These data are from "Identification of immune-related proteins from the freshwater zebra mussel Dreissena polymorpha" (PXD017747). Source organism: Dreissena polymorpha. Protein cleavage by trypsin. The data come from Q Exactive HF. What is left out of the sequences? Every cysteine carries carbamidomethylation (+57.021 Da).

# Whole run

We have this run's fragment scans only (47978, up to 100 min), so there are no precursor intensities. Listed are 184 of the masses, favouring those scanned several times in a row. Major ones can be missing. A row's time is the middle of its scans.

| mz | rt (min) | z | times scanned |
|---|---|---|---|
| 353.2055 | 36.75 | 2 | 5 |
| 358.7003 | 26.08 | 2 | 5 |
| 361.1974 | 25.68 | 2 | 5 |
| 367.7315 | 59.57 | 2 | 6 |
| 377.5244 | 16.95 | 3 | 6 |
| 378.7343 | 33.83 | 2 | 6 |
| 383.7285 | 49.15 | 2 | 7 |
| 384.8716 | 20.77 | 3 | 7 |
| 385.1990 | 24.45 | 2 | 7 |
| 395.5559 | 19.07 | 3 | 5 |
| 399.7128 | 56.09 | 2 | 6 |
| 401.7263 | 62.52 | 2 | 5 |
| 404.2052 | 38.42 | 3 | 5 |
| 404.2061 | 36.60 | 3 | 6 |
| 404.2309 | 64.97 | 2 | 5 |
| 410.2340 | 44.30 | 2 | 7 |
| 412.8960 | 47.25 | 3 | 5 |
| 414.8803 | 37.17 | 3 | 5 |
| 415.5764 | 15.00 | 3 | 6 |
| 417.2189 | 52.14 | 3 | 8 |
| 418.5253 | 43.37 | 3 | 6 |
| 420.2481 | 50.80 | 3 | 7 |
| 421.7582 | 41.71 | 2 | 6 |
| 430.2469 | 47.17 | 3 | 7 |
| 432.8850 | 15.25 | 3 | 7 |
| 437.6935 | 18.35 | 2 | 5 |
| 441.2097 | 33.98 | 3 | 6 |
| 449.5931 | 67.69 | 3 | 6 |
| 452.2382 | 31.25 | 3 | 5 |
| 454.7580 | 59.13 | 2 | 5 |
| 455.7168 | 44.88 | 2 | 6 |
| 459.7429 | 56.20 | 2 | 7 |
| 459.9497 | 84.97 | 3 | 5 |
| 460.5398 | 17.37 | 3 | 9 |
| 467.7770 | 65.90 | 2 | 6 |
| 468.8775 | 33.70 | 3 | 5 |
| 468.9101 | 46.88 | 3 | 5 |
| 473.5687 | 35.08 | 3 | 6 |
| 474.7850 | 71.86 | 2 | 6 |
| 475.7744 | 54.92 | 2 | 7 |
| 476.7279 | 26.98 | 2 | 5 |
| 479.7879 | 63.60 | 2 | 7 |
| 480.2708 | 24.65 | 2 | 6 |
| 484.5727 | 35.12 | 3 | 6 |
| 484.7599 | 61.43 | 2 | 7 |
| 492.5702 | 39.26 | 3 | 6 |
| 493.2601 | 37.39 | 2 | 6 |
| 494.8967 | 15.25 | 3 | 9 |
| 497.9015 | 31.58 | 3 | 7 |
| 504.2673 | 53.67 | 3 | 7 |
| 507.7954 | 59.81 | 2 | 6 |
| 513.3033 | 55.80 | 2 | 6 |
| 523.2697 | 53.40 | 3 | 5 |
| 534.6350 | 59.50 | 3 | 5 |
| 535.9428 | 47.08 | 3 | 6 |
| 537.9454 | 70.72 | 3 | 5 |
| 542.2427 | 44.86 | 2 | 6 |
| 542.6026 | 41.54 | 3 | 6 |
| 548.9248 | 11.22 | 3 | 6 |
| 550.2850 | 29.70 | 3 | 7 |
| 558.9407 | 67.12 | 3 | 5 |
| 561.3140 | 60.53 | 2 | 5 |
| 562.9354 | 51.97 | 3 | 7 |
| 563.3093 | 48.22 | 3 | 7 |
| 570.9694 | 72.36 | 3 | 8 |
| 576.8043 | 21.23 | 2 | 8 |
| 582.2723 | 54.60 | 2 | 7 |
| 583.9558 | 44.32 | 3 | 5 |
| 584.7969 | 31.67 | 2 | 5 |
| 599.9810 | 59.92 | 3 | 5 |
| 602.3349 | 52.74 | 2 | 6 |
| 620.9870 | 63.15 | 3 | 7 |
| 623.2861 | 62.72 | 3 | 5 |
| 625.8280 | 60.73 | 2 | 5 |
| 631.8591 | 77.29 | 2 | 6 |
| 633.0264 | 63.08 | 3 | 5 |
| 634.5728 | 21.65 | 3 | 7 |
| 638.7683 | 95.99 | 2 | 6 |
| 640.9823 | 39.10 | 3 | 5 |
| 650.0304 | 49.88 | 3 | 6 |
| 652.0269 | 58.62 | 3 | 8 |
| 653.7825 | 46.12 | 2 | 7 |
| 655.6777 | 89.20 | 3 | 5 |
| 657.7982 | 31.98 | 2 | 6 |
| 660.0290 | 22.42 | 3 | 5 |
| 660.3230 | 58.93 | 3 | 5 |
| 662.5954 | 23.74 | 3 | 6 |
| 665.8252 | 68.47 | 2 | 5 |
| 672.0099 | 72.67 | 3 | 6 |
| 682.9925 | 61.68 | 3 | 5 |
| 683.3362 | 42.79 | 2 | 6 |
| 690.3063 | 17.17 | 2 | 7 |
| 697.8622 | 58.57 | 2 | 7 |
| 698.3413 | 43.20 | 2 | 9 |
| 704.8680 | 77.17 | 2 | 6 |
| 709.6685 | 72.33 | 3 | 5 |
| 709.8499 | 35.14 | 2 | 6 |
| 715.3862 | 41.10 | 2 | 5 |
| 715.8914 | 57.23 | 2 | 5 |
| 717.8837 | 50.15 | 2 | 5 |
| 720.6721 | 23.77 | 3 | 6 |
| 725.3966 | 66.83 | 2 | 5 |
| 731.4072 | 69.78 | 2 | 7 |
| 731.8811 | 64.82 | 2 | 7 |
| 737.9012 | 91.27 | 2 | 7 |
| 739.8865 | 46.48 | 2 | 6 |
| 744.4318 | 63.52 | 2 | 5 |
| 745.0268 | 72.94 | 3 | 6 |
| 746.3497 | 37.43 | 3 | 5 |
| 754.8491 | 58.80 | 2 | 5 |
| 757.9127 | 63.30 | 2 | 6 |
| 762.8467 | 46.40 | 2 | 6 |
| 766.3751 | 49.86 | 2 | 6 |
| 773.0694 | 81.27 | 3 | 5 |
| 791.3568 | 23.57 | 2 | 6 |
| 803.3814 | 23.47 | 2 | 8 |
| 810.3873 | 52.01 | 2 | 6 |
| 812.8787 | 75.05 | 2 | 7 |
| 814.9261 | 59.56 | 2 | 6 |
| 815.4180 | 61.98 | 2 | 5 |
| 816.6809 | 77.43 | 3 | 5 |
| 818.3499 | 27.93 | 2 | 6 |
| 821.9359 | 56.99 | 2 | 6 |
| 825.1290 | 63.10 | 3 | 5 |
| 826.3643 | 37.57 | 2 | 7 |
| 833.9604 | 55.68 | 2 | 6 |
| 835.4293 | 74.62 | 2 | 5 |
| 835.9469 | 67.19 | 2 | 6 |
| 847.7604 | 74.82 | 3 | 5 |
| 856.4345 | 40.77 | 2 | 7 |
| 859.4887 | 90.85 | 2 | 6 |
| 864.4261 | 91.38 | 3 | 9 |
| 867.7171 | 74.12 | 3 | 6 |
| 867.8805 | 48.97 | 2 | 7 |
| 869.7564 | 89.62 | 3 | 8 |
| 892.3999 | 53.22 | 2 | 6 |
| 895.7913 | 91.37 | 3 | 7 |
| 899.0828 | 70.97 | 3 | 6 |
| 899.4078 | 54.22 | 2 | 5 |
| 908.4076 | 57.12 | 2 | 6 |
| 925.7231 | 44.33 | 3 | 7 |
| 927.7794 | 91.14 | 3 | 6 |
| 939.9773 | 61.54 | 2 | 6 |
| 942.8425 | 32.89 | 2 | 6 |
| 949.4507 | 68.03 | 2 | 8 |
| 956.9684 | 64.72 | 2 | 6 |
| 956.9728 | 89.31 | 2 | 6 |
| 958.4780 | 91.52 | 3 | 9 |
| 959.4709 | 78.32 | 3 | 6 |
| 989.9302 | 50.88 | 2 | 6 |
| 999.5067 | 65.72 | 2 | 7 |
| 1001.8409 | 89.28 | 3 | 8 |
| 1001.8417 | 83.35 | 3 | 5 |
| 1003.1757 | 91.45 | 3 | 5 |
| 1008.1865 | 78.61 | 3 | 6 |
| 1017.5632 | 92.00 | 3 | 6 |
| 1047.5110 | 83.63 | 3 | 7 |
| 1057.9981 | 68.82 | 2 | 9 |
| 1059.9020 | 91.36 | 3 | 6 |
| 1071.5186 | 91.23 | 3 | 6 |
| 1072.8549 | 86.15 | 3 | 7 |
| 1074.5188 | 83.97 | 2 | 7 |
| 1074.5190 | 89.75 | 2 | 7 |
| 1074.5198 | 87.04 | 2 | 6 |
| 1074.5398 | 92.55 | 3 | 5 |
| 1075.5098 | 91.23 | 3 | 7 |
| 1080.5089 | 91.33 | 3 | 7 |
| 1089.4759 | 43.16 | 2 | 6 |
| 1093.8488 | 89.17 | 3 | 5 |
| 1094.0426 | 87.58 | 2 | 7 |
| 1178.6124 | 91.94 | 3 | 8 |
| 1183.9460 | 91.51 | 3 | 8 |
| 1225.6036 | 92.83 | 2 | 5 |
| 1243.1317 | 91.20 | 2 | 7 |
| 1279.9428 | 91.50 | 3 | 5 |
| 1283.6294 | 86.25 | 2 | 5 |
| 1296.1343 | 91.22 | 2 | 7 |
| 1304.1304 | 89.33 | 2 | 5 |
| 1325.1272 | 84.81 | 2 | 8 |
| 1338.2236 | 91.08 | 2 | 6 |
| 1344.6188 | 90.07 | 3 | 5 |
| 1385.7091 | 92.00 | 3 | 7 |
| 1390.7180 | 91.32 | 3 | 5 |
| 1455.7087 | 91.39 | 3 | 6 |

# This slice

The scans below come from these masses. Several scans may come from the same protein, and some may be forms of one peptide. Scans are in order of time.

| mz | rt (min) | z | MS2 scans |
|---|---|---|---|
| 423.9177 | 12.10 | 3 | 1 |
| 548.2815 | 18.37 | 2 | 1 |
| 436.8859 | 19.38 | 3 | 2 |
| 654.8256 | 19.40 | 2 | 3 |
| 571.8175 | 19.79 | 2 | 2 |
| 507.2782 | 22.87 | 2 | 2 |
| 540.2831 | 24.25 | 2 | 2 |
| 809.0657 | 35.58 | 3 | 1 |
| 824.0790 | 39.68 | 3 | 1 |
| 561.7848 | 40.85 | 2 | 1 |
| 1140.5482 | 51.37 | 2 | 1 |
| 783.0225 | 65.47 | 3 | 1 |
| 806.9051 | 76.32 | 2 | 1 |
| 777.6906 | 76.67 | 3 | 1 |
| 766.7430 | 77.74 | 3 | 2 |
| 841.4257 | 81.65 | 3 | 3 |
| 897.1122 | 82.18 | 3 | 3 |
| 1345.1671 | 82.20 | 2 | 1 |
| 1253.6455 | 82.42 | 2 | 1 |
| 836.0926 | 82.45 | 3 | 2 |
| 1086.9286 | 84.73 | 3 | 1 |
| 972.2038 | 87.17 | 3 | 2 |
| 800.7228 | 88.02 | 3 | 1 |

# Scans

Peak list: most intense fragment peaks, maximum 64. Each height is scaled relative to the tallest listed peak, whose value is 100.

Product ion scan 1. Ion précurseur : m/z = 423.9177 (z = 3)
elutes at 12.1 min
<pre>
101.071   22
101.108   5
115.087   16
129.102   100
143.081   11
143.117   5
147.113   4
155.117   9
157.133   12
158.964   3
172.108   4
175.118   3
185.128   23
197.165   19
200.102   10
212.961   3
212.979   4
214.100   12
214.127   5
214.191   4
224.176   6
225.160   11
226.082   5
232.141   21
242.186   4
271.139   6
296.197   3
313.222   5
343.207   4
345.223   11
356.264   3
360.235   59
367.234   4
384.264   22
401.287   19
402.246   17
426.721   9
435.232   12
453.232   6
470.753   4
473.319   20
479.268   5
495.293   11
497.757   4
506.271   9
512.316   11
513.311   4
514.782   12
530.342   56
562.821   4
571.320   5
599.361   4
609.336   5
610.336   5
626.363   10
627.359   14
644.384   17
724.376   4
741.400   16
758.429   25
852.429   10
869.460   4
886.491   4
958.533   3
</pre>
First choice: KLAAQNNGIGRK (99%)
Protein: Uncharacterized protein (DPMN_117771, A0A9D4JPL9)
Peak labels:
<pre>
101.071   22 immonium Q
101.108   5 a1+
115.087   16 internal-AA-CO
129.102   100 y1-H2O+
143.081   11 internal-AA
143.117   5 none
147.113   4 y1+
155.117   9 none
157.133   12 internal-LA-CO
158.964   3 none
172.108   4 y3-NH3++
175.118   3 none
185.128   23 internal-LA
197.165   19 none
200.102   10 internal-AQ
212.961   3 none
212.979   4 none
214.100   12 none
214.127   5 none
214.191   4 a2+
224.176   6 b2-H2O+
225.160   11 b2-NH3+
226.082   5 none
232.141   21 none
242.186   4 b2+
271.139   6 internal-AAQ
296.197   3 b3-NH3+
313.222   5 b3+
343.207   4 y3-NH3+
345.223   11 none
356.264   3 a4+
360.235   59 y3+
367.234   4 b4-NH3+
384.264   22 b4+
401.287   19 none
402.246   17 none
426.721   9 none
435.232   12 y8-NH3++
453.232   6 none
470.753   4 y9-NH3++
473.319   20 y4+
479.268   5 y9++
495.293   11 b5-NH3+
497.757   4 none
506.271   9 y10-NH3++
512.316   11 b5+
513.311   4 y5-NH3+
514.782   12 y10++
530.342   56 y5+
562.821   4 y11-NH3++
571.320   5 y11++
599.361   4 none
609.336   5 b6-NH3+
610.336   5 none
626.363   10 b6+
627.359   14 y6-NH3+
644.384   17 y6+
724.376   4 none
741.400   16 y7-NH3+
758.429   25 y7+
852.429   10 none
869.460   4 y8-NH3+
886.491   4 y8+
958.533   3 none
</pre>

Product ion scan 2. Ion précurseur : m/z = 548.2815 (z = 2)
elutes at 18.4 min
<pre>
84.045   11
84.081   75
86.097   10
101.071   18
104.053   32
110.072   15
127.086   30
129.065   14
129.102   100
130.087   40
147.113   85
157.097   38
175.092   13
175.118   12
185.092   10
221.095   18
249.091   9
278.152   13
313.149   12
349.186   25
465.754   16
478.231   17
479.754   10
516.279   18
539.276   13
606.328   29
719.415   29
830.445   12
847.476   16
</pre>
First choice: M[Oxidation]TQLKEAMK (99%)
Protein: Uncharacterized protein (DPMN_117771, A0A9D4JPL9)
Peak labels:
<pre>
84.045   11 immonium E-H2O
84.081   75 immonium K-NH3
86.097   10 immonium L/I
101.071   18 immonium Q
104.053   32 immonium M
110.072   15 none
127.086   30 none
129.065   14 none
129.102   100 y1-H2O+
130.087   40 y1-NH3+
147.113   85 y1+
157.097   38 none
175.092   13 none
175.118   12 none
185.092   10 b2-CH4SO+
221.095   18 a2+
249.091   9 b2+
278.152   13 y2+
313.149   12 b3-CH4SO+
349.186   25 y3+
465.754   16 y8-H2O++
478.231   17 y4+
479.754   10 none
516.279   18 precursor-CH4SO++
539.276   13 precursor-H2O++
606.328   29 y5+
719.415   29 y6+
830.445   12 y7-NH3+
847.476   16 y7+
</pre>

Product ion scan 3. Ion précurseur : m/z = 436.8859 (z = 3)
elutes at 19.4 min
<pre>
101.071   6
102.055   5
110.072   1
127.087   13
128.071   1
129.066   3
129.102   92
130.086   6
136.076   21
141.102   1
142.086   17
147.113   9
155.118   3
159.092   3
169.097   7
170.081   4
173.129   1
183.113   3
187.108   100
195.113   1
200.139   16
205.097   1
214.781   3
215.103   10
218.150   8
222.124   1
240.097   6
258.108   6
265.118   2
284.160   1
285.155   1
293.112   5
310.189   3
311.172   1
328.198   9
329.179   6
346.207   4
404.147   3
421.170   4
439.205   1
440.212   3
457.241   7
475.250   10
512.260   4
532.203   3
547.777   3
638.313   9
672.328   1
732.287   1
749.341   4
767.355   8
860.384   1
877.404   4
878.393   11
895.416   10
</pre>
First choice: DVAKQEYEQAK (99%)
Protein: Uncharacterized protein (DPMN_117771, A0A9D4JPL9)
Peak labels:
<pre>
101.071   6 immonium Q
102.055   5 immonium E
110.072   1 none
127.087   13 none
128.071   1 none
129.066   3 none
129.102   92 y1-H2O+
130.086   6 y1-NH3+
136.076   21 immonium Y
141.102   1 none
142.086   17 none
147.113   9 y1+
155.118   3 none
159.092   3 none
169.097   7 none
170.081   4 none
173.129   1 none
183.113   3 none
187.108   100 a2+
195.113   1 none
200.139   16 y2-H2O+
205.097   1 none
214.781   3 none
215.103   10 b2+
218.150   8 y2+
222.124   1 none
240.097   6 internal-QE-H2O
258.108   6 internal-QE
265.118   2 internal-EY-CO
284.160   1 none
285.155   1 none
293.112   5 internal-EY
310.189   3 none
311.172   1 none
328.198   9 y3-H2O+
329.179   6 y3-NH3+
346.207   4 y3+
404.147   3 none
421.170   4 internal-QEY
439.205   1 y7-H2O++
440.212   3 none
457.241   7 y4-H2O+
475.250   10 y4+
512.260   4 y8++
532.203   3 none
547.777   3 y9++
638.313   9 y5+
672.328   1 none
732.287   1 none
749.341   4 y6-H2O+
767.355   8 y6+
860.384   1 none
877.404   4 y7-H2O+
878.393   11 y7-NH3+
895.416   10 y7+
</pre>

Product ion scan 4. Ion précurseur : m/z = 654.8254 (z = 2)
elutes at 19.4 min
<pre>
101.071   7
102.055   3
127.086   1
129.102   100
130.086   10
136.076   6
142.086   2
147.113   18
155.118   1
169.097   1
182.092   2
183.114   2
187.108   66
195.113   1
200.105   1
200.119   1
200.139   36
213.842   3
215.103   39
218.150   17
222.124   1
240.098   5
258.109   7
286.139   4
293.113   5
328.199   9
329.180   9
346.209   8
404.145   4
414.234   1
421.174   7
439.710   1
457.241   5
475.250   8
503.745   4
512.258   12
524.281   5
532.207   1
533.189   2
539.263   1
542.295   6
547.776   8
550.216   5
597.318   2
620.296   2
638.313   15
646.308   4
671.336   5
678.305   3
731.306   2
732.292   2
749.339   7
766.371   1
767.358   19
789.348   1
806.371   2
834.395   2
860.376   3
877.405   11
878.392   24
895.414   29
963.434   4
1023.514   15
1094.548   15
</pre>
The same neutral mass as scan 3, in a different charge state and at about the same time. Recurring here: scan 3's y2+, y3+, y4+, y5+, y6+, y7+, y8++ and y9++.
First choice: DVAKQEYEQAK (99%)
Protein: Uncharacterized protein (DPMN_117771, A0A9D4JPL9)
Peak labels:
<pre>
101.071   7 immonium Q
102.055   3 immonium E
127.086   1 none
129.102   100 y1-H2O+
130.086   10 y1-NH3+
136.076   6 immonium Y
142.086   2 none
147.113   18 y1+
155.118   1 none
169.097   1 none
182.092   2 none
183.114   2 none
187.108   66 a2+
195.113   1 none
200.105   1 internal-QA
200.119   1 none
200.139   36 y2-H2O+
213.842   3 none
215.103   39 b2+
218.150   17 y2+
222.124   1 none
240.098   5 internal-QE-H2O
258.109   7 internal-QE
286.139   4 b3+
293.113   5 internal-EY
328.199   9 y3-H2O+
329.180   9 y3-NH3+
346.209   8 y3+
404.145   4 none
414.234   1 b4+
421.174   7 internal-QEY
439.710   1 none
457.241   5 y4-H2O+
475.250   8 y4+
503.745   4 y8-NH3++
512.258   12 y8++
524.281   5 b5-H2O+
532.207   1 none
533.189   2 none
539.263   1 y9-NH3++
542.295   6 b5+
547.776   8 y9++
550.216   5 internal-QEYE
597.318   2 none
620.296   2 none
638.313   15 y5+
646.308   4 precursor-NH3++
671.336   5 b6+
678.305   3 none
731.306   2 none
732.292   2 none
749.339   7 y6-H2O+
766.371   1 none
767.358   19 y6+
789.348   1 none
806.371   2 none
834.395   2 b7+
860.376   3 none
877.405   11 y7-H2O+
878.392   24 y7-NH3+
895.414   29 y7+
963.434   4 b8+
1023.514   15 y8+
1094.548   15 y9+
</pre>

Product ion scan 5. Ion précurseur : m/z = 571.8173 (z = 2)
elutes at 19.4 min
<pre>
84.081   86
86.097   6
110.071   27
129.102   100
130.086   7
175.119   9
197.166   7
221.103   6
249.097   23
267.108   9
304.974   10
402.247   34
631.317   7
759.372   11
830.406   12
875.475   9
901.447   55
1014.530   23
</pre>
First choice: KLAAQNN[Deamidated]GIGR (95%)
Protein: Uncharacterized protein (DPMN_117771, A0A9D4JPL9)
Peak labels:
<pre>
84.081   86 immonium K-NH3
86.097   6 immonium L/I
110.071   27 none
129.102   100 none
130.086   7 none
175.119   9 y1+
197.166   7 none
221.103   6 none
249.097   23 none
267.108   9 none
304.974   10 none
402.247   34 y4+
631.317   7 y6+
759.372   11 y7+
830.406   12 y8+
875.475   9 none
901.447   55 y9+
1014.530   23 y10+
</pre>

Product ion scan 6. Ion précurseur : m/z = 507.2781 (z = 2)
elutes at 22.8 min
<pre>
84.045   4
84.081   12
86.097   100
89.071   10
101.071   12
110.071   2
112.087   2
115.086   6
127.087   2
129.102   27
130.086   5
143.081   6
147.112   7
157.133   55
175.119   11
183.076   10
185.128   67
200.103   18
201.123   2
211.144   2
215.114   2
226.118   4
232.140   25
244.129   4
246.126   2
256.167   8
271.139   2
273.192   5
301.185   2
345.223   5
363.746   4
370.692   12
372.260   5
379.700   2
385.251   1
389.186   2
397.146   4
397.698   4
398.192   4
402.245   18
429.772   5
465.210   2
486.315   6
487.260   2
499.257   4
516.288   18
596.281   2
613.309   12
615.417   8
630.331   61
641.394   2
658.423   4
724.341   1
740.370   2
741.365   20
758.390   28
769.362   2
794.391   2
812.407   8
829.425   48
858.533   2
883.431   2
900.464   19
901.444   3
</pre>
First choice: LAAQNNGIGR (99%)
Protein: Uncharacterized protein (DPMN_117771, A0A9D4JPL9)
Peak labels:
<pre>
84.045   4 immonium Q-NH3
84.081   12 none
86.097   100 immonium L/I
89.071   10 none
101.071   12 immonium Q
110.071   2 none
112.087   2 immonium R-NH3
115.086   6 internal-AA-CO
127.087   2 none
129.102   27 none
130.086   5 none
143.081   6 internal-AA
147.112   7 none
157.133   55 a2+
175.119   11 y1+
183.076   10 none
185.128   67 b2+
200.103   18 internal-AQ
201.123   2 none
211.144   2 none
215.114   2 y2-NH3+
226.118   4 none
232.140   25 y2+
244.129   4 none
246.126   2 none
256.167   8 b3+
271.139   2 internal-AAQ
273.192   5 none
301.185   2 none
345.223   5 y3+
363.746   4 none
370.692   12 none
372.260   5 none
379.700   2 y7++
385.251   1 none
389.186   2 none
397.146   4 none
397.698   4 none
398.192   4 none
402.245   18 y4+
429.772   5 none
465.210   2 none
486.315   6 none
487.260   2 none
499.257   4 y5-NH3+
516.288   18 y5+
596.281   2 none
613.309   12 y6-NH3+
615.417   8 none
630.331   61 y6+
641.394   2 none
658.423   4 none
724.341   1 none
740.370   2 none
741.365   20 y7-NH3+
758.390   28 y7+
769.362   2 none
794.391   2 none
812.407   8 y8-NH3+
829.425   48 y8+
858.533   2 none
883.431   2 y9-NH3+
900.464   19 y9+
901.444   3 none
</pre>

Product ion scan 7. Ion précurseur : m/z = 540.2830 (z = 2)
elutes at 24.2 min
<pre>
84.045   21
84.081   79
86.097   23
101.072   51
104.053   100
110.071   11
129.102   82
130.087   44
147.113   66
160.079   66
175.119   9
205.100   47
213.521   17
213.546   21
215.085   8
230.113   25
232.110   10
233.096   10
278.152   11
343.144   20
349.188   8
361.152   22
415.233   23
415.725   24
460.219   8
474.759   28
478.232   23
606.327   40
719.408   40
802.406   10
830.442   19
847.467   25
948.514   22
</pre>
Against scan 2, the neutral mass is about 16.00 Da lighter. Shared peaks include scan 2's y1+, y2+, y3+, y4+, y5+, y6+ and y7+. Moved by the same mass: scan 2's b2+ to 233.096.
First choice: MTQLKEAMK (99%)
Protein: Uncharacterized protein (DPMN_117771, A0A9D4JPL9)
Peak labels:
<pre>
84.045   21 immonium E-H2O
84.081   79 immonium K-NH3
86.097   23 immonium L/I
101.072   51 immonium Q
104.053   100 immonium M
110.071   11 none
129.102   82 y1-H2O+
130.087   44 y1-NH3+
147.113   66 y1+
160.079   66 none
175.119   9 none
205.100   47 a2+
213.521   17 none
213.546   21 none
215.085   8 b2-H2O+
230.113   25 internal-TQ
232.110   10 none
233.096   10 b2+
278.152   11 y2+
343.144   20 b3-H2O+
349.188   8 y3+
361.152   22 b3+
415.233   23 y7-H2O++
415.725   24 y7-NH3++
460.219   8 y4-H2O+
474.759   28 y8++
478.232   23 y4+
606.327   40 y5+
719.408   40 y6+
802.406   10 b7+
830.442   19 y7-NH3+
847.467   25 y7+
948.514   22 y8+
</pre>

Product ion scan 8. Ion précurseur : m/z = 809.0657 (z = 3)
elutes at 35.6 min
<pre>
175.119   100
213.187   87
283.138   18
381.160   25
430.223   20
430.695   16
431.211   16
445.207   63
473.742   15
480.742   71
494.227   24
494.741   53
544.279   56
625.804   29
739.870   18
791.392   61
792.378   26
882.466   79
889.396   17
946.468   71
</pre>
First choice: KHGHYEHVVYIDPGQAVAEM[Oxidation]K via the M+1 peak (90%)
Protein: Uncharacterized protein (DPMN_117771, A0A9D4JPL9)
Peak labels:
<pre>
175.119   100 none
213.187   87 none
283.138   18 internal-PGQ
381.160   25 none
430.223   20 none
430.695   16 none
431.211   16 none
445.207   63 b7++
473.742   15 y9++
480.742   71 none
494.227   24 y4+
494.741   53 b8++
544.279   56 b9++
625.804   29 b10++
739.870   18 b12++
791.392   61 none
792.378   26 y7+
882.466   79 y9-CH4SO+
889.396   17 b7+
946.468   71 y9+
</pre>

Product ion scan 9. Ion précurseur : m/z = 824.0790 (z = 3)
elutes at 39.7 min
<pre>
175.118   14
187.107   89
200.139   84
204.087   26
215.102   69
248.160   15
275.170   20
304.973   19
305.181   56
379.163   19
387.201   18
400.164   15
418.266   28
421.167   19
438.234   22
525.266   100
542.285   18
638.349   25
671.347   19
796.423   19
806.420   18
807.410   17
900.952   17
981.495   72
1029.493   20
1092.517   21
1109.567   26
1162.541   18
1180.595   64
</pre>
Compared with scan 4, this peptide measures about 1161.58 Da heavier. The peaks in common include that scan's b2+, b5+ and b6+.
First choice: DVAKQEYEQAKAQGQSAGYIGTK (99%)
Protein: Uncharacterized protein (DPMN_117771, A0A9D4JPL9)
Peak labels:
<pre>
175.118   14 none
187.107   89 a2+
200.139   84 internal-AK
204.087   26 none
215.102   69 b2+
248.160   15 y2+
275.170   20 none
304.973   19 none
305.181   56 y3+
379.163   19 internal-SAGY
387.201   18 none
400.164   15 none
418.266   28 y4+
421.167   19 none
438.234   22 none
525.266   100 b5-NH3+
542.285   18 b5+
638.349   25 y6+
671.347   19 b6+
796.423   19 y8+
806.420   18 none
807.410   17 none
900.952   17 none
981.495   72 y10+
1029.493   20 none
1092.517   21 y11-NH3+
1109.567   26 y11+
1162.541   18 b10+
1180.595   64 y12+
</pre>

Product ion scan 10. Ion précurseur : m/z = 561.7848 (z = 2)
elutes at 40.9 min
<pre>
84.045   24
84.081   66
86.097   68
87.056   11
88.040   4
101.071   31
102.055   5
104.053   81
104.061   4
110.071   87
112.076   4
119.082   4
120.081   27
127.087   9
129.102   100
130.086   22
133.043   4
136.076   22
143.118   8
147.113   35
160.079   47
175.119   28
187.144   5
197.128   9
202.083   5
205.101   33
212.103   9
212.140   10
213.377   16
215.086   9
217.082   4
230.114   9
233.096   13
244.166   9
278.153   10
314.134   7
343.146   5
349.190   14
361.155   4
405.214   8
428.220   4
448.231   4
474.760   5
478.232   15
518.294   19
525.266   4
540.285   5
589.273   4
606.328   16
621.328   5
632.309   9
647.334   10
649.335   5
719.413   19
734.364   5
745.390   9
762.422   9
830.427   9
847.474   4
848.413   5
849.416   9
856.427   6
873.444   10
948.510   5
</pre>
Compared with scan 7, the neutral mass is about 43.00 Da heavier. The peaks in common include scan 7's b2+, b3+, y1+, y2+, y3+ and y4+. Shifted by that mass: that scan's y5+ to 649.335, y6+ to 762.422.
First choice: MTQLK[Carbamyl]EAMK (90%)
Protein: Uncharacterized protein (DPMN_117771, A0A9D4JPL9)
Peak labels:
<pre>
84.045   24 immonium E-H2O
84.081   66 immonium K-NH3
86.097   68 immonium L/I
87.056   11 none
88.040   4 none
101.071   31 immonium Q
102.055   5 immonium E
104.053   81 immonium M
104.061   4 none
110.071   87 none
112.076   4 none
119.082   4 none
120.081   27 none
127.087   9 none
129.102   100 y1-H2O+
130.086   22 y1-NH3+
133.043   4 none
136.076   22 none
143.118   8 none
147.113   35 y1+
160.079   47 none
175.119   28 none
187.144   5 none
197.128   9 none
202.083   5 none
205.101   33 a2+
212.103   9 none
212.140   10 none
213.377   16 none
215.086   9 b2-H2O+
217.082   4 none
230.114   9 none
233.096   13 b2+
244.166   9 none
278.153   10 y2+
314.134   7 none
343.146   5 b3-H2O+
349.190   14 y3+
361.155   4 b3+
405.214   8 none
428.220   4 none
448.231   4 none
474.760   5 none
478.232   15 y4+
518.294   19 none
525.266   4 none
540.285   5 none
589.273   4 none
606.328   16 none
621.328   5 none
632.309   9 y5-NH3+
647.334   10 none
649.335   5 y5+
719.413   19 none
734.364   5 none
745.390   9 y6-NH3+
762.422   9 y6+
830.427   9 none
847.474   4 none
848.413   5 none
849.416   9 none
856.427   6 none
873.444   10 y7-NH3+
948.510   5 none
</pre>

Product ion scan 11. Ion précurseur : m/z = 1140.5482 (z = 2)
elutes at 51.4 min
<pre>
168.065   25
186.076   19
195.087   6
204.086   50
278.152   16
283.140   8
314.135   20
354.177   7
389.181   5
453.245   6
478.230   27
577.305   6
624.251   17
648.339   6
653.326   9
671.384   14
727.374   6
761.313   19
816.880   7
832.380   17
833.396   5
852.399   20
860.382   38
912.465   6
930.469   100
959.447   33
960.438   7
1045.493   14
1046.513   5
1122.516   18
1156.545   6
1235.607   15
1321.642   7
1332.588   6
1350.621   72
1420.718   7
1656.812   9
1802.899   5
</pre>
First choice: HGHYEHVVYIDPGQAVAEMK (99%)
Protein: Uncharacterized protein (DPMN_117771, A0A9D4JPL9)
Peak labels:
<pre>
168.065   25 none
186.076   19 none
195.087   6 b2+
204.086   50 none
278.152   16 y2+
283.140   8 internal-PGQ
314.135   20 b3-H2O+
354.177   7 internal-PGQA
389.181   5 y3-H2O+
453.245   6 internal-PGQAV
478.230   27 y4+
577.305   6 y5+
624.251   17 b5+
648.339   6 y6+
653.326   9 none
671.384   14 none
727.374   6 none
761.313   19 b6+
816.880   7 b14++
832.380   17 a7+
833.396   5 none
852.399   20 b15++
860.382   38 b7+
912.465   6 y9-H2O+
930.469   100 y9+
959.447   33 b8+
960.438   7 none
1045.493   14 y10+
1046.513   5 none
1122.516   18 b9+
1156.545   6 none
1235.607   15 b10+
1321.642   7 y12+
1332.588   6 b11-H2O+
1350.621   72 b11+
1420.718   7 y13+
1656.812   9 y15+
1802.899   5 none
</pre>

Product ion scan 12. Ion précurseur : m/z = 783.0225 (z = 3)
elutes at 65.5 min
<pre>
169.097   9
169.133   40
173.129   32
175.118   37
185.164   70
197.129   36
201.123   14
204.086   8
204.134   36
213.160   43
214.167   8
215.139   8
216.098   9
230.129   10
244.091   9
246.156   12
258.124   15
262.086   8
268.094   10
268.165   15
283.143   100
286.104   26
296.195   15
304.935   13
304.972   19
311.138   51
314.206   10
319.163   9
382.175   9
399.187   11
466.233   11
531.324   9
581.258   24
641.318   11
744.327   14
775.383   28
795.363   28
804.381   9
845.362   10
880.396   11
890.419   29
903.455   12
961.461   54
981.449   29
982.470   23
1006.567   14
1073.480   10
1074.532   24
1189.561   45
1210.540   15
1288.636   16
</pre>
First choice: FYAWETNM[Oxidation]VDIADEDVKER (99%)
Protein: Uncharacterized protein (DPMN_117771, A0A9D4JPL9)
Peak labels:
<pre>
169.097   9 none
169.133   40 none
173.129   32 none
175.118   37 y1+
185.164   70 none
197.129   36 none
201.123   14 none
204.086   8 none
204.134   36 none
213.160   43 none
214.167   8 none
215.139   8 none
216.098   9 none
230.129   10 none
244.091   9 none
246.156   12 none
258.124   15 none
262.086   8 none
268.094   10 none
268.165   15 none
283.143   100 a2+
286.104   26 none
296.195   15 none
304.935   13 none
304.972   19 none
311.138   51 b2+
314.206   10 none
319.163   9 none
382.175   9 b3+
399.187   11 none
466.233   11 none
531.324   9 y4+
581.258   24 none
641.318   11 none
744.327   14 none
775.383   28 y6+
795.363   28 none
804.381   9 none
845.362   10 none
880.396   11 none
890.419   29 y7+
903.455   12 none
961.461   54 y8+
981.449   29 none
982.470   23 none
1006.567   14 none
1073.480   10 none
1074.532   24 y9+
1189.561   45 y10+
1210.540   15 none
1288.636   16 y11+
</pre>

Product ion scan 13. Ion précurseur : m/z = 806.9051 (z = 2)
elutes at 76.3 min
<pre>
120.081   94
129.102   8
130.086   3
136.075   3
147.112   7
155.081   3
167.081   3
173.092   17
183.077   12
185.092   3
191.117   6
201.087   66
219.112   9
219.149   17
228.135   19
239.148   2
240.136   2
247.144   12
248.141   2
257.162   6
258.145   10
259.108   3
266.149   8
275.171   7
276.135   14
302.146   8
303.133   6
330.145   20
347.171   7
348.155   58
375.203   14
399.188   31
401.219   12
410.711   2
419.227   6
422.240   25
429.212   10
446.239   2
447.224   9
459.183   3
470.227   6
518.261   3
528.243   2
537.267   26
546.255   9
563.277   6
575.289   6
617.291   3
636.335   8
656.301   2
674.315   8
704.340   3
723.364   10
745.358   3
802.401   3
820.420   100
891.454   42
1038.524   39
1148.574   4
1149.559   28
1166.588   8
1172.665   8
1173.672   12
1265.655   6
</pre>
First choice: EAFVQFAPSVDFQK (99%)
Protein: Uncharacterized protein (DPMN_117771, A0A9D4JPL9)
Peak labels:
<pre>
120.081   94 immonium F
129.102   8 y1-H2O+
130.086   3 y1-NH3+
136.075   3 none
147.112   7 y1+
155.081   3 none
167.081   3 internal-PS-H2O
173.092   17 a2+
183.077   12 b2-H2O+
185.092   3 internal-PS
191.117   6 internal-AF-CO
201.087   66 b2+
219.112   9 internal-AF
219.149   17 internal-FV-CO
228.135   19 internal-VQ
239.148   2 none
240.136   2 none
247.144   12 internal-FV
248.141   2 internal-QF-CO
257.162   6 y2-H2O+
258.145   10 y2-NH3+
259.108   3 none
266.149   8 none
275.171   7 y2+
276.135   14 internal-QF
302.146   8 none
303.133   6 none
330.145   20 b3-H2O+
347.171   7 internal-QFA
348.155   58 b3+
375.203   14 internal-FVQ
399.188   31 internal-PSVD
401.219   12 none
410.711   2 y7++
419.227   6 a4+
422.240   25 y3+
429.212   10 b4-H2O+
446.239   2 y8++
447.224   9 b4+
459.183   3 none
470.227   6 none
518.261   3 none
528.243   2 none
537.267   26 y4+
546.255   9 internal-PSVDF
563.277   6 none
575.289   6 b5+
617.291   3 none
636.335   8 y5+
656.301   2 none
674.315   8 internal-PSVDFQ
704.340   3 b6-H2O+
723.364   10 y6+
745.358   3 none
802.401   3 y7-H2O+
820.420   100 y7+
891.454   42 y8+
1038.524   39 y9+
1148.574   4 y10-H2O+
1149.559   28 y10-NH3+
1166.588   8 y10+
1172.665   8 none
1173.672   12 none
1265.655   6 y11+
</pre>

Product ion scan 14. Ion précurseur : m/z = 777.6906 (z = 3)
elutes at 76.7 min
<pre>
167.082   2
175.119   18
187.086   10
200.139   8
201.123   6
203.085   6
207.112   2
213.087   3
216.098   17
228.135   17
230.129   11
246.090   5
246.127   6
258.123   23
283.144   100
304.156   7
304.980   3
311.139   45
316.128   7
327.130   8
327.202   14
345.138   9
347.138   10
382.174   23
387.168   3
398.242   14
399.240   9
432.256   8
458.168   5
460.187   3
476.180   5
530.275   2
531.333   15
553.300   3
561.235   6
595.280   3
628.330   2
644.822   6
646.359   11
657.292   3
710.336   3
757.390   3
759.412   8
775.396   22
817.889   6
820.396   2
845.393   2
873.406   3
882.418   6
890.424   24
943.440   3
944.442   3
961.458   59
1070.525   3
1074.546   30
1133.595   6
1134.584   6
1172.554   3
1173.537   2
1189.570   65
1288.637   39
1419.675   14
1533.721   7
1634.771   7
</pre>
Compared with scan 12, the neutral mass is about 16.00 Da lighter. Recurring here: scan 12's b3+, y1+, y6+, y7+, y8+, y9+, y10+ and y11+.
First choice: FYAWETNMVDIADEDVKER (99%)
Protein: Uncharacterized protein (DPMN_117771, A0A9D4JPL9)
Peak labels:
<pre>
167.082   2 none
175.119   18 y1+
187.086   10 none
200.139   8 none
201.123   6 none
203.085   6 none
207.112   2 none
213.087   3 none
216.098   17 internal-TN
228.135   17 none
230.129   11 internal-AW-CO
246.090   5 internal-NM
246.127   6 none
258.123   23 internal-AW
283.144   100 a2+
304.156   7 none
304.980   3 none
311.139   45 b2+
316.128   7 internal-WE
327.130   8 internal-ETN-H2O
327.202   14 none
345.138   9 internal-ETN
347.138   10 internal-TNM
382.174   23 b3+
387.168   3 internal-AWE
398.242   14 none
399.240   9 none
432.256   8 y3+
458.168   5 none
460.187   3 internal-NMVD
476.180   5 internal-ETNM
530.275   2 none
531.333   15 none
553.300   3 none
561.235   6 none
595.280   3 none
628.330   2 none
644.822   6 y11++
646.359   11 y5+
657.292   3 none
710.336   3 y12++
757.390   3 y6-H2O+
759.412   8 none
775.396   22 y6+
817.889   6 y14++
820.396   2 none
845.393   2 none
873.406   3 none
882.418   6 y15++
890.424   24 y7+
943.440   3 y8-H2O+
944.442   3 y8-NH3+
961.458   59 y8+
1070.525   3 none
1074.546   30 y9+
1133.595   6 none
1134.584   6 none
1172.554   3 y10-NH3+
1173.537   2 none
1189.570   65 y10+
1288.637   39 y11+
1419.675   14 y12+
1533.721   7 y13+
1634.771   7 y14+
</pre>

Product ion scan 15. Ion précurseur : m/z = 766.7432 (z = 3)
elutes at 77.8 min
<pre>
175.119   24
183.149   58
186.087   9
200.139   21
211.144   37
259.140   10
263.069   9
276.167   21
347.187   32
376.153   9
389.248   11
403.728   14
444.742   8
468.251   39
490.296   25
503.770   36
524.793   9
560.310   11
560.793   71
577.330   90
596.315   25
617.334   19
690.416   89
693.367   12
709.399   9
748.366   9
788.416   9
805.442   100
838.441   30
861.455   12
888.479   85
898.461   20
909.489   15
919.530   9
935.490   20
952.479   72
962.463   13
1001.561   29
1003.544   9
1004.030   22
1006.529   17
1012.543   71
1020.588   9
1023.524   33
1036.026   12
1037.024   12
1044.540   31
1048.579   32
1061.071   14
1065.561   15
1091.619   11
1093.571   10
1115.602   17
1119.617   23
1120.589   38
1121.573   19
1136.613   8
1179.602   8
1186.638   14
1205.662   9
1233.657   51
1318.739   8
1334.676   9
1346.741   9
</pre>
First choice: IPPLRNDIEANIM[Oxidation]DLSTITR (99%)
Protein: Uncharacterized protein (DPMN_117771, A0A9D4JPL9)
Peak labels:
<pre>
175.119   24 y1+
183.149   58 a2+
186.087   9 internal-AN
200.139   21 none
211.144   37 b2+
259.140   10 y2-NH3+
263.069   9 internal-M[Oxidation]D
276.167   21 y2+
347.187   32 none
376.153   9 internal-IM[Oxidation]D
389.248   11 y3+
403.728   14 b7++
444.742   8 none
468.251   39 none
490.296   25 y4+
503.770   36 none
524.793   9 b9++
560.310   11 b10++
560.793   71 none
577.330   90 y5+
596.315   25 internal-PLRND
617.334   19 b11++
690.416   89 y6+
693.367   12 internal-PPLRND
709.399   9 internal-PLRNDI
748.366   9 none
788.416   9 y7-NH3+
805.442   100 y7+
838.441   30 none
861.455   12 b15++
888.479   85 y8-CH4SO+
898.461   20 none
909.489   15 none
919.530   9 b8+
935.490   20 none
952.479   72 y8+
962.463   13 none
1001.561   29 y9-CH4SO+
1003.544   9 none
1004.030   22 none
1006.529   17 none
1012.543   71 y18-CH4SO++
1020.588   9 a9+
1023.524   33 none
1036.026   12 y18-NH3++
1037.024   12 none
1044.540   31 y18++
1048.579   32 b9+
1061.071   14 none
1065.561   15 y9+
1091.619   11 a10+
1093.571   10 none
1115.602   17 y10-CH4SO+
1119.617   23 b10+
1120.589   38 none
1121.573   19 none
1136.613   8 none
1179.602   8 y10+
1186.638   14 y11-CH4SO+
1205.662   9 a11+
1233.657   51 b11+
1318.739   8 a12+
1334.676   9 none
1346.741   9 b12+
</pre>

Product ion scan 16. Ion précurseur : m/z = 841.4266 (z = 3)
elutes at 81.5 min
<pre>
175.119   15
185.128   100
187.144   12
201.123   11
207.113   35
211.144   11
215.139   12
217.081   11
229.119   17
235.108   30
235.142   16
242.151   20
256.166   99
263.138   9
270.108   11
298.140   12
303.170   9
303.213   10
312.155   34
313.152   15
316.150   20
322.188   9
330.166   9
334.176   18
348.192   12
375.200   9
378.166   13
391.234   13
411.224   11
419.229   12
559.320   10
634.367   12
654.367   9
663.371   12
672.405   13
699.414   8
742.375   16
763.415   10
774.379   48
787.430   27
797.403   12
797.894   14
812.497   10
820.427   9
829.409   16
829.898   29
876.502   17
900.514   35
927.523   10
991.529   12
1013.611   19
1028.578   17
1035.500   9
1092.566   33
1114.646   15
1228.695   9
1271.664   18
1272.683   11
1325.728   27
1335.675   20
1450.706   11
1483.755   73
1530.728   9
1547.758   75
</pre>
First choice: ALAYVDTLQPDGWTDIEM[Oxidation]ALRK (99%)
Protein: Uncharacterized protein (DPMN_117771, A0A9D4JPL9)
Peak labels:
<pre>
175.119   15 none
185.128   100 b2+
187.144   12 none
201.123   11 none
207.113   35 none
211.144   11 none
215.139   12 none
217.081   11 none
229.119   17 none
235.108   30 none
235.142   16 none
242.151   20 none
256.166   99 b3+
263.138   9 none
270.108   11 internal-PDG
298.140   12 internal-VDT-H2O
303.170   9 none
303.213   10 y2+
312.155   34 internal-DTL-H2O
313.152   15 none
316.150   20 internal-VDT
322.188   9 none
330.166   9 internal-DTL
334.176   18 internal-AYV
348.192   12 internal-LAY
375.200   9 none
378.166   13 internal-YVD
391.234   13 a4+
411.224   11 none
419.229   12 b4+
559.320   10 none
634.367   12 y5+
654.367   9 none
663.371   12 none
672.405   13 none
699.414   8 y6-CH4SO+
742.375   16 none
763.415   10 y6+
774.379   48 y13++
787.430   27 none
797.403   12 none
797.894   14 none
812.497   10 y7-CH4SO+
820.427   9 none
829.409   16 y14-H2O++
829.898   29 y14-NH3++
876.502   17 y7+
900.514   35 none
927.523   10 y8-CH4SO+
991.529   12 y8+
1013.611   19 none
1028.578   17 y9-CH4SO+
1035.500   9 none
1092.566   33 y9+
1114.646   15 none
1228.695   9 none
1271.664   18 none
1272.683   11 none
1325.728   27 none
1335.675   20 y11+
1450.706   11 y12+
1483.755   73 y13-CH4SO+
1530.728   9 y13-NH3+
1547.758   75 y13+
</pre>

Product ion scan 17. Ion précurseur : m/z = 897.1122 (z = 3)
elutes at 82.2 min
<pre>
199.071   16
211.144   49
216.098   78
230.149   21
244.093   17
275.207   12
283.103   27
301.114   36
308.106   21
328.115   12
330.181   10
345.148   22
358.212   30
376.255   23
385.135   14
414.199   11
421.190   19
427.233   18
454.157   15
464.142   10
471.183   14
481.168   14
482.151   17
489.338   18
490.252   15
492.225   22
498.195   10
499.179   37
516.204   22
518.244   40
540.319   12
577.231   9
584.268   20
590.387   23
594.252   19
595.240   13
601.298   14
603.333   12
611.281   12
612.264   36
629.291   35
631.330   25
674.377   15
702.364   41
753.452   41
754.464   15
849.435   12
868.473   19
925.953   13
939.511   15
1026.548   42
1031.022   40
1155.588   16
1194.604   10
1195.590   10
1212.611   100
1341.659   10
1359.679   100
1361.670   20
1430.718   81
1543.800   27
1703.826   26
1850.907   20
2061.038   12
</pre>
First choice: TNEGNIPIFCLAFGESADYTLTKK (99%)
Protein: Uncharacterized protein (DPMN_117771, A0A9D4JPL9)
Peak labels:
<pre>
199.071   16 b2-NH3+
211.144   49 internal-IP
216.098   78 b2+
230.149   21 internal-TK
244.093   17 internal-NE
275.207   12 y2+
283.103   27 internal-NEG-H2O
301.114   36 internal-NEG
308.106   21 internal-FC
328.115   12 b3-NH3+
330.181   10 none
345.148   22 none
358.212   30 internal-PIF
376.255   23 y3+
385.135   14 b4-NH3+
414.199   11 internal-EGNI
421.190   19 internal-IFC
427.233   18 none
454.157   15 none
464.142   10 none
471.183   14 none
481.168   14 none
482.151   17 none
489.338   18 y4+
490.252   15 none
492.225   22 internal-FCLA
498.195   10 b5-H2O+
499.179   37 b5-NH3+
516.204   22 b5+
518.244   40 internal-PIFC
540.319   12 none
577.231   9 none
584.268   20 none
590.387   23 y5+
594.252   19 none
595.240   13 none
601.298   14 a6+
603.333   12 none
611.281   12 b6-H2O+
612.264   36 b6-NH3+
629.291   35 b6+
631.330   25 internal-PIFCL
674.377   15 none
702.364   41 internal-PIFCLA
753.452   41 y6+
754.464   15 none
849.435   12 none
868.473   19 y7+
925.953   13 y16++
939.511   15 y8+
1026.548   42 y9+
1031.022   40 y18++
1155.588   16 y10+
1194.604   10 y11-H2O+
1195.590   10 y11-NH3+
1212.611   100 y11+
1341.659   10 y12-H2O+
1359.679   100 y12+
1361.670   20 none
1430.718   81 y13+
1543.800   27 y14+
1703.826   26 y15+
1850.907   20 y16+
2061.038   12 y18+
</pre>

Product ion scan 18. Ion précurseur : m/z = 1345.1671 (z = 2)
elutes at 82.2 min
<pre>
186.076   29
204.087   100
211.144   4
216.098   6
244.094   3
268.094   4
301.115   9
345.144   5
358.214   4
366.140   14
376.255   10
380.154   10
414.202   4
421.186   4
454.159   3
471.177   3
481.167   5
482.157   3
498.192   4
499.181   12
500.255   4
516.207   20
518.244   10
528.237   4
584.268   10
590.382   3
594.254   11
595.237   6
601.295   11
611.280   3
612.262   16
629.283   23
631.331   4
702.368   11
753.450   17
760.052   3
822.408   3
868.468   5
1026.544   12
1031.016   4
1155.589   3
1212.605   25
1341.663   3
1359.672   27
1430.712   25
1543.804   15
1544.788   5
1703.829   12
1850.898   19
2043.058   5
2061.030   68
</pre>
The same neutral mass as scan 17, at another charge and at about the same time. The peaks in common include that scan's y11+, y12+, y13+, y14+, y15+, y16+, y18+ and y18++.
First choice: TNEGNIPIFCLAFGESADYTLTKK (99%)
Protein: Uncharacterized protein (DPMN_117771, A0A9D4JPL9)
Peak labels:
<pre>
186.076   29 none
204.087   100 none
211.144   4 internal-IP
216.098   6 b2+
244.094   3 internal-NE
268.094   4 none
301.115   9 internal-NEG
345.144   5 b3+
358.214   4 internal-PIF
366.140   14 none
376.255   10 y3+
380.154   10 none
414.202   4 none
421.186   4 none
454.159   3 none
471.177   3 none
481.167   5 none
482.157   3 none
498.192   4 b5-H2O+
499.181   12 b5-NH3+
500.255   4 none
516.207   20 b5+
518.244   10 internal-PIFC
528.237   4 none
584.268   10 none
590.382   3 y5+
594.254   11 none
595.237   6 none
601.295   11 a6+
611.280   3 b6-H2O+
612.262   16 b6-NH3+
629.283   23 b6+
631.331   4 internal-PIFCL
702.368   11 internal-PIFCLA
753.450   17 y6+
760.052   3 none
822.408   3 b8-NH3+
868.468   5 y7+
1026.544   12 y9+
1031.016   4 y18++
1155.589   3 y10+
1212.605   25 y11+
1341.663   3 y12-H2O+
1359.672   27 y12+
1430.712   25 y13+
1543.804   15 y14+
1544.788   5 none
1703.829   12 y15+
1850.898   19 y16+
2043.058   5 y18-H2O+
2061.030   68 y18+
</pre>

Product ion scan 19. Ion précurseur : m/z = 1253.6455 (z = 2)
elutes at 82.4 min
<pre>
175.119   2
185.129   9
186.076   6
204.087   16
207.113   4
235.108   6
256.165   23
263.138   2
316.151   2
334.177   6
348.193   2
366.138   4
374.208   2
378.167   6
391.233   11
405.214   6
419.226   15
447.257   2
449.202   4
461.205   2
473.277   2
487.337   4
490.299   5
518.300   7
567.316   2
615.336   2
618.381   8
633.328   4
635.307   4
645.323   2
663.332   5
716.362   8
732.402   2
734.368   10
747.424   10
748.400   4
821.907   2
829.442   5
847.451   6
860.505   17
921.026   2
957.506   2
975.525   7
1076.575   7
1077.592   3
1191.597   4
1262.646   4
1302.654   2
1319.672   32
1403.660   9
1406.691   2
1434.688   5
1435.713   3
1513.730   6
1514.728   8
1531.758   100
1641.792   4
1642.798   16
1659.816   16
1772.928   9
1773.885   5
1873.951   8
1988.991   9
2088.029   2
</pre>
Compared with scan 16, this peptide measures about 15.98 Da lighter. The peaks in common include scan 16's b2+, b3+ and b4+. Shifted by that mass: that scan's y5+ to 618.381, y6+ to 747.424, y7+ to 860.505, y9+ to 1076.575, y11+ to 1319.672.
First choice: ALAYVDTLQPDGWTDIEMALRK (90%)
Protein: Uncharacterized protein (DPMN_117771, A0A9D4JPL9)
Peak labels:
<pre>
175.119   2 none
185.129   9 b2+
186.076   6 none
204.087   16 none
207.113   4 internal-AY-CO
235.108   6 internal-AY
256.165   23 b3+
263.138   2 internal-YV
316.151   2 internal-VDT
334.177   6 internal-AYV
348.193   2 internal-LAY
366.138   4 none
374.208   2 none
378.167   6 internal-YVD
391.233   11 a4+
405.214   6 none
419.226   15 b4+
447.257   2 internal-LAYV
449.202   4 internal-AYVD
461.205   2 none
473.277   2 none
487.337   4 y4+
490.299   5 a5+
518.300   7 b5+
567.316   2 none
615.336   2 none
618.381   8 y5+
633.328   4 b6+
635.307   4 none
645.323   2 none
663.332   5 none
716.362   8 b7-H2O+
732.402   2 none
734.368   10 b7+
747.424   10 y6+
748.400   4 none
821.907   2 y14-NH3++
829.442   5 b8-H2O+
847.451   6 b8+
860.505   17 y7+
921.026   2 none
957.506   2 b9-H2O+
975.525   7 b9+
1076.575   7 y9+
1077.592   3 none
1191.597   4 none
1262.646   4 y10+
1302.654   2 y11-NH3+
1319.672   32 y11+
1403.660   9 none
1406.691   2 none
1434.688   5 y12+
1435.713   3 none
1513.730   6 b14-H2O+
1514.728   8 b14-NH3+
1531.758   100 b14+
1641.792   4 y14-H2O+
1642.798   16 y14-NH3+
1659.816   16 y14+
1772.928   9 y15+
1773.885   5 none
1873.951   8 y16+
1988.991   9 y17+
2088.029   2 y18+
</pre>

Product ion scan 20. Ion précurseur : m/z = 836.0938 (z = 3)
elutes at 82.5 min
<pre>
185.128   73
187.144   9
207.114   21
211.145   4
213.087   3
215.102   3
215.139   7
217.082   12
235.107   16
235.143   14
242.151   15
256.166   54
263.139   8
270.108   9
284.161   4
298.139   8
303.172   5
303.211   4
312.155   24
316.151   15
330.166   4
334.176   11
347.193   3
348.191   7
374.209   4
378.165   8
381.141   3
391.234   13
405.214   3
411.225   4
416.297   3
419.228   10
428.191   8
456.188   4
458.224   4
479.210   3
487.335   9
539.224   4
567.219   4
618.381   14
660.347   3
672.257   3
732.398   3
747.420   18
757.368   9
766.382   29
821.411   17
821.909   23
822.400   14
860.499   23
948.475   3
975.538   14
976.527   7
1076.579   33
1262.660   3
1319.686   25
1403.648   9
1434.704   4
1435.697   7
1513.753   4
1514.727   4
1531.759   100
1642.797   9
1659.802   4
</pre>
The same neutral mass as scan 19, at another charge and at about the same time. The peaks in common include that scan's y5+, y6+, y7+, y9+, y10+, y11+, y12+ and y14+.
First choice: ALAYVDTLQPDGWTDIEMALRK (99%)
Protein: Uncharacterized protein (DPMN_117771, A0A9D4JPL9)
Peak labels:
<pre>
185.128   73 b2+
187.144   9 internal-TL-CO
207.114   21 internal-AY-CO
211.145   4 none
213.087   3 internal-PD
215.102   3 internal-VD
215.139   7 internal-TL
217.082   12 internal-DT
235.107   16 internal-AY
235.143   14 internal-YV-CO
242.151   15 internal-LQ
256.166   54 b3+
263.139   8 internal-YV
270.108   9 internal-PDG
284.161   4 none
298.139   8 internal-VDT-H2O
303.172   5 none
303.211   4 y2+
312.155   24 internal-DTL-H2O
316.151   15 internal-VDT
330.166   4 internal-DTL
334.176   11 internal-AYV
347.193   3 none
348.191   7 internal-LAY
374.209   4 y6++
378.165   8 internal-YVD
381.141   3 none
391.234   13 a4+
405.214   3 none
411.225   4 none
416.297   3 y3+
419.228   10 b4+
428.191   8 none
456.188   4 internal-PDGW
458.224   4 internal-DTLQ
479.210   3 none
487.335   9 y4+
539.224   4 none
567.219   4 none
618.381   14 y5+
660.347   3 y11++
672.257   3 none
732.398   3 none
747.420   18 y6+
757.368   9 y13-H2O++
766.382   29 y13++
821.411   17 y14-H2O++
821.909   23 y14-NH3++
822.400   14 none
860.499   23 y7+
948.475   3 none
975.538   14 y8+
976.527   7 none
1076.579   33 y9+
1262.660   3 y10+
1319.686   25 y11+
1403.648   9 none
1434.704   4 y12+
1435.697   7 none
1513.753   4 b14-H2O+
1514.727   4 b14-NH3+
1531.759   100 b14+
1642.797   9 y14-NH3+
1659.802   4 y14+
</pre>

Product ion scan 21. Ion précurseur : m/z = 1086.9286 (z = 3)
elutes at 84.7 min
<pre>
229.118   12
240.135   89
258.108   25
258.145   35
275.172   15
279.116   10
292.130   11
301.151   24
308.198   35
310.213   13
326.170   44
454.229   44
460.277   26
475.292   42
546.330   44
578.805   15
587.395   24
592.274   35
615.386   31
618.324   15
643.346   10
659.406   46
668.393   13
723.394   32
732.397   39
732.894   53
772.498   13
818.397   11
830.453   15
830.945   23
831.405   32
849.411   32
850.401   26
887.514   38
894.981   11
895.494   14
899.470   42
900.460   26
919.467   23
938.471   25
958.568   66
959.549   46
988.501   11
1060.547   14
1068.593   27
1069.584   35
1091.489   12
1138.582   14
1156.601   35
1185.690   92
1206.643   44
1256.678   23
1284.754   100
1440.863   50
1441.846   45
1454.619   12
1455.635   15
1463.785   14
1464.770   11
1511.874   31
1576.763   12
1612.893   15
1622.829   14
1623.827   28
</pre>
First choice: ESKKPVIMFLTDGEATAGVVVQADILASIQK (90%)
Protein: Uncharacterized protein (DPMN_117771, A0A9D4JPL9)
Peak labels:
<pre>
229.118   12 none
240.135   89 none
258.108   25 internal-GEA
258.145   35 y2-NH3+
275.172   15 y2+
279.116   10 none
292.130   11 none
301.151   24 internal-ATAG
308.198   35 none
310.213   13 internal-PVI
326.170   44 none
454.229   44 none
460.277   26 none
475.292   42 y4+
546.330   44 y5+
578.805   15 none
587.395   24 none
592.274   35 none
615.386   31 none
618.324   15 none
643.346   10 none
659.406   46 y6+
668.393   13 none
723.394   32 none
732.397   39 none
732.894   53 none
772.498   13 y7+
818.397   11 none
830.453   15 none
830.945   23 none
831.405   32 none
849.411   32 none
850.401   26 none
887.514   38 y8+
894.981   11 none
895.494   14 b8-H2O+
899.470   42 none
900.460   26 none
919.467   23 none
938.471   25 b18++
958.568   66 y9+
959.549   46 none
988.501   11 none
1060.547   14 none
1068.593   27 y10-H2O+
1069.584   35 y10-NH3+
1091.489   12 none
1138.582   14 none
1156.601   35 none
1185.690   92 y11+
1206.643   44 none
1256.678   23 none
1284.754   100 y12+
1440.863   50 y14+
1441.846   45 none
1454.619   12 none
1455.635   15 none
1463.785   14 none
1464.770   11 none
1511.874   31 y15+
1576.763   12 none
1612.893   15 none
1622.829   14 none
1623.827   28 none
</pre>

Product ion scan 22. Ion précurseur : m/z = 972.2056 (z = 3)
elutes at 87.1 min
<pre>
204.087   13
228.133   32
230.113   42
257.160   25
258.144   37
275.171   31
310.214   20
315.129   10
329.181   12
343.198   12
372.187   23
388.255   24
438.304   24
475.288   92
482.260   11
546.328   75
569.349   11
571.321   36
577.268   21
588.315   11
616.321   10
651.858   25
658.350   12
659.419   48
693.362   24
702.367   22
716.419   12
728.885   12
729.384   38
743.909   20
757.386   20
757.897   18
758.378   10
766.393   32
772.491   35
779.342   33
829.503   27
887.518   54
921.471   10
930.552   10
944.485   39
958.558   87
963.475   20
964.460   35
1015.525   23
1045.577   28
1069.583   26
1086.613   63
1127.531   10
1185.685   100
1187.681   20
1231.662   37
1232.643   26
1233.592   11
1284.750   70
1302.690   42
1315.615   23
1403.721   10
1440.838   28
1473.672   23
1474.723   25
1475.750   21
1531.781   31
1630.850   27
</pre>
Compared with scan 21, this peptide measures about 344.17 Da lighter. Recurring here: scan 21's y5+, y6+, y7+, y8+, y9+, y11+, y12+ and y14+. Shifted by that mass, divided by the ion's charge: scan 21's b18++ to 766.393 (b15++ here).
First choice: KPVIMFLTDGEATAGVVVQADILASIQK (99%)
Protein: Uncharacterized protein (DPMN_117771, A0A9D4JPL9)
Peak labels:
<pre>
204.087   13 none
228.133   32 internal-VQ
230.113   42 internal-TAG
257.160   25 y2-H2O+
258.144   37 y2-NH3+
275.171   31 y2+
310.214   20 internal-PVI
315.129   10 internal-QAD
329.181   12 internal-SIQ
343.198   12 none
372.187   23 none
388.255   24 y3+
438.304   24 b4+
475.288   92 y4+
482.260   11 none
546.328   75 y5+
569.349   11 b5+
571.321   36 none
577.268   21 none
588.315   11 none
616.321   10 b11++
651.858   25 none
658.350   12 none
659.419   48 y6+
693.362   24 b13-H2O++
702.367   22 b13++
716.419   12 b6+
728.885   12 b14-H2O++
729.384   38 none
743.909   20 none
757.386   20 b15-H2O++
757.897   18 none
758.378   10 none
766.393   32 b15++
772.491   35 y7+
779.342   33 none
829.503   27 b7+
887.518   54 y8+
921.471   10 none
930.552   10 b8+
944.485   39 none
958.558   87 y9+
963.475   20 none
964.460   35 none
1015.525   23 none
1045.577   28 b9+
1069.583   26 y10-NH3+
1086.613   63 y10+
1127.531   10 none
1185.685   100 y11+
1187.681   20 none
1231.662   37 none
1232.643   26 none
1233.592   11 none
1284.750   70 y12+
1302.690   42 b12+
1315.615   23 none
1403.721   10 b13+
1440.838   28 y14+
1473.672   23 none
1474.723   25 none
1475.750   21 none
1531.781   31 b15+
1630.850   27 b16+
</pre>

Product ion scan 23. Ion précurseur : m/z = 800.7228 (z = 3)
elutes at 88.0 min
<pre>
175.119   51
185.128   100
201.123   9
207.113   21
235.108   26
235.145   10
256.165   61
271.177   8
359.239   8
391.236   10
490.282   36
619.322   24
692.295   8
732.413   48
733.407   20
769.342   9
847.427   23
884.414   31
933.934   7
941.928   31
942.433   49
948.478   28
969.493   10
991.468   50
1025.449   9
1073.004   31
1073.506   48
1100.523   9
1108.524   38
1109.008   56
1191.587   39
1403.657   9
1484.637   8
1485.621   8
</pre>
First choice: ALAYVDTLQPDGWTDIEMALR, carrying a sodium ion in place of a proton (+21.982 Da) at an undetermined site (90%)
Protein: Uncharacterized protein (DPMN_117771, A0A9D4JPL9)
Peak labels:
<pre>
175.119   51 y1+
185.128   100 b2+
201.123   9 none
207.113   21 internal-AY-CO
235.108   26 internal-AY
235.145   10 none
256.165   61 b3+
271.177   8 y2-NH3+
359.239   8 y3+
391.236   10 none
490.282   36 y4+
619.322   24 y5+
692.295   8 none
732.413   48 y6+
733.407   20 none
769.342   9 none
847.427   23 y7+
884.414   31 y15++
933.934   7 none
941.928   31 y16++
942.433   49 y16++ iso1
948.478   28 y8+
969.493   10 none
991.468   50 y17++
1025.449   9 none
1073.004   31 y18++
1073.506   48 y18++ iso1
1100.523   9 none
1108.524   38 y19++
1109.008   56 none
1191.587   39 y10+
1403.657   9 none
1484.637   8 none
1485.621   8 none
</pre>

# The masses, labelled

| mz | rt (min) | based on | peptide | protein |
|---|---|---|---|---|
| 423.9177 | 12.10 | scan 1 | KLAAQNNGIGRK | Uncharacterized protein (A0A9D4JPL9) |
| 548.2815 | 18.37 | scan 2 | M[Oxidation]TQLKEAMK | Uncharacterized protein (A0A9D4JPL9) |
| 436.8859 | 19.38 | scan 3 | DVAKQEYEQAK | Uncharacterized protein (A0A9D4JPL9) |
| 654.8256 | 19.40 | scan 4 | DVAKQEYEQAK | Uncharacterized protein (A0A9D4JPL9) |
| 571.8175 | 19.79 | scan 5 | KLAAQNN[Deamidated]GIGR | Uncharacterized protein (A0A9D4JPL9) |
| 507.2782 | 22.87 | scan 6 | LAAQNNGIGR | Uncharacterized protein (A0A9D4JPL9) |
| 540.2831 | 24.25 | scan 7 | MTQLKEAMK | Uncharacterized protein (A0A9D4JPL9) |
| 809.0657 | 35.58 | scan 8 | KHGHYEHVVYIDPGQAVAEM[Oxidation]K via the M+1 peak | Uncharacterized protein (A0A9D4JPL9) |
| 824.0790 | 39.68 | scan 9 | DVAKQEYEQAKAQGQSAGYIGTK | Uncharacterized protein (A0A9D4JPL9) |
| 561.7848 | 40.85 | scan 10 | MTQLK[Carbamyl]EAMK | Uncharacterized protein (A0A9D4JPL9) |
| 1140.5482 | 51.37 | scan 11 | HGHYEHVVYIDPGQAVAEMK | Uncharacterized protein (A0A9D4JPL9) |
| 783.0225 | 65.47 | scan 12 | FYAWETNM[Oxidation]VDIADEDVKER | Uncharacterized protein (A0A9D4JPL9) |
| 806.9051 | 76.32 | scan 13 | EAFVQFAPSVDFQK | Uncharacterized protein (A0A9D4JPL9) |
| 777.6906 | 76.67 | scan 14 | FYAWETNMVDIADEDVKER | Uncharacterized protein (A0A9D4JPL9) |
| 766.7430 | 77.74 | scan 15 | IPPLRNDIEANIM[Oxidation]DLSTITR | Uncharacterized protein (A0A9D4JPL9) |
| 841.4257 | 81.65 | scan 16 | ALAYVDTLQPDGWTDIEM[Oxidation]ALRK | Uncharacterized protein (A0A9D4JPL9) |
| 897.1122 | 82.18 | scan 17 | TNEGNIPIFCLAFGESADYTLTKK | Uncharacterized protein (A0A9D4JPL9) |
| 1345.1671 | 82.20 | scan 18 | TNEGNIPIFCLAFGESADYTLTKK | Uncharacterized protein (A0A9D4JPL9) |
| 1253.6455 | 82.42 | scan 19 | ALAYVDTLQPDGWTDIEMALRK | Uncharacterized protein (A0A9D4JPL9) |
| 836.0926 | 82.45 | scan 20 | ALAYVDTLQPDGWTDIEMALRK | Uncharacterized protein (A0A9D4JPL9) |
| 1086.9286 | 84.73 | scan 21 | ESKKPVIMFLTDGEATAGVVVQADILASIQK | Uncharacterized protein (A0A9D4JPL9) |
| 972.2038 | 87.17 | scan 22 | KPVIMFLTDGEATAGVVVQADILASIQK | Uncharacterized protein (A0A9D4JPL9) |
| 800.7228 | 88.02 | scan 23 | ALAYVDTLQPDGWTDIEMALR with a sodium ion in place of a proton (+21.982 Da); the site is not settled | Uncharacterized protein (A0A9D4JPL9) |

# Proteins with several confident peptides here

- Scans 1, 2, 3, 4, 5, 6, 7, 8, 9, 10, 11, 12, 13, 14, 15, 16, 17, 18, 19, 20, 21, 22 and 23: 16 peptides of Uncharacterized protein (DPMN_117771, A0A9D4JPL9). These scans cover residues 95-117, 149-169, 185-204, 212-225, 289-297, 318-358 and 372-437 of its 884 residues.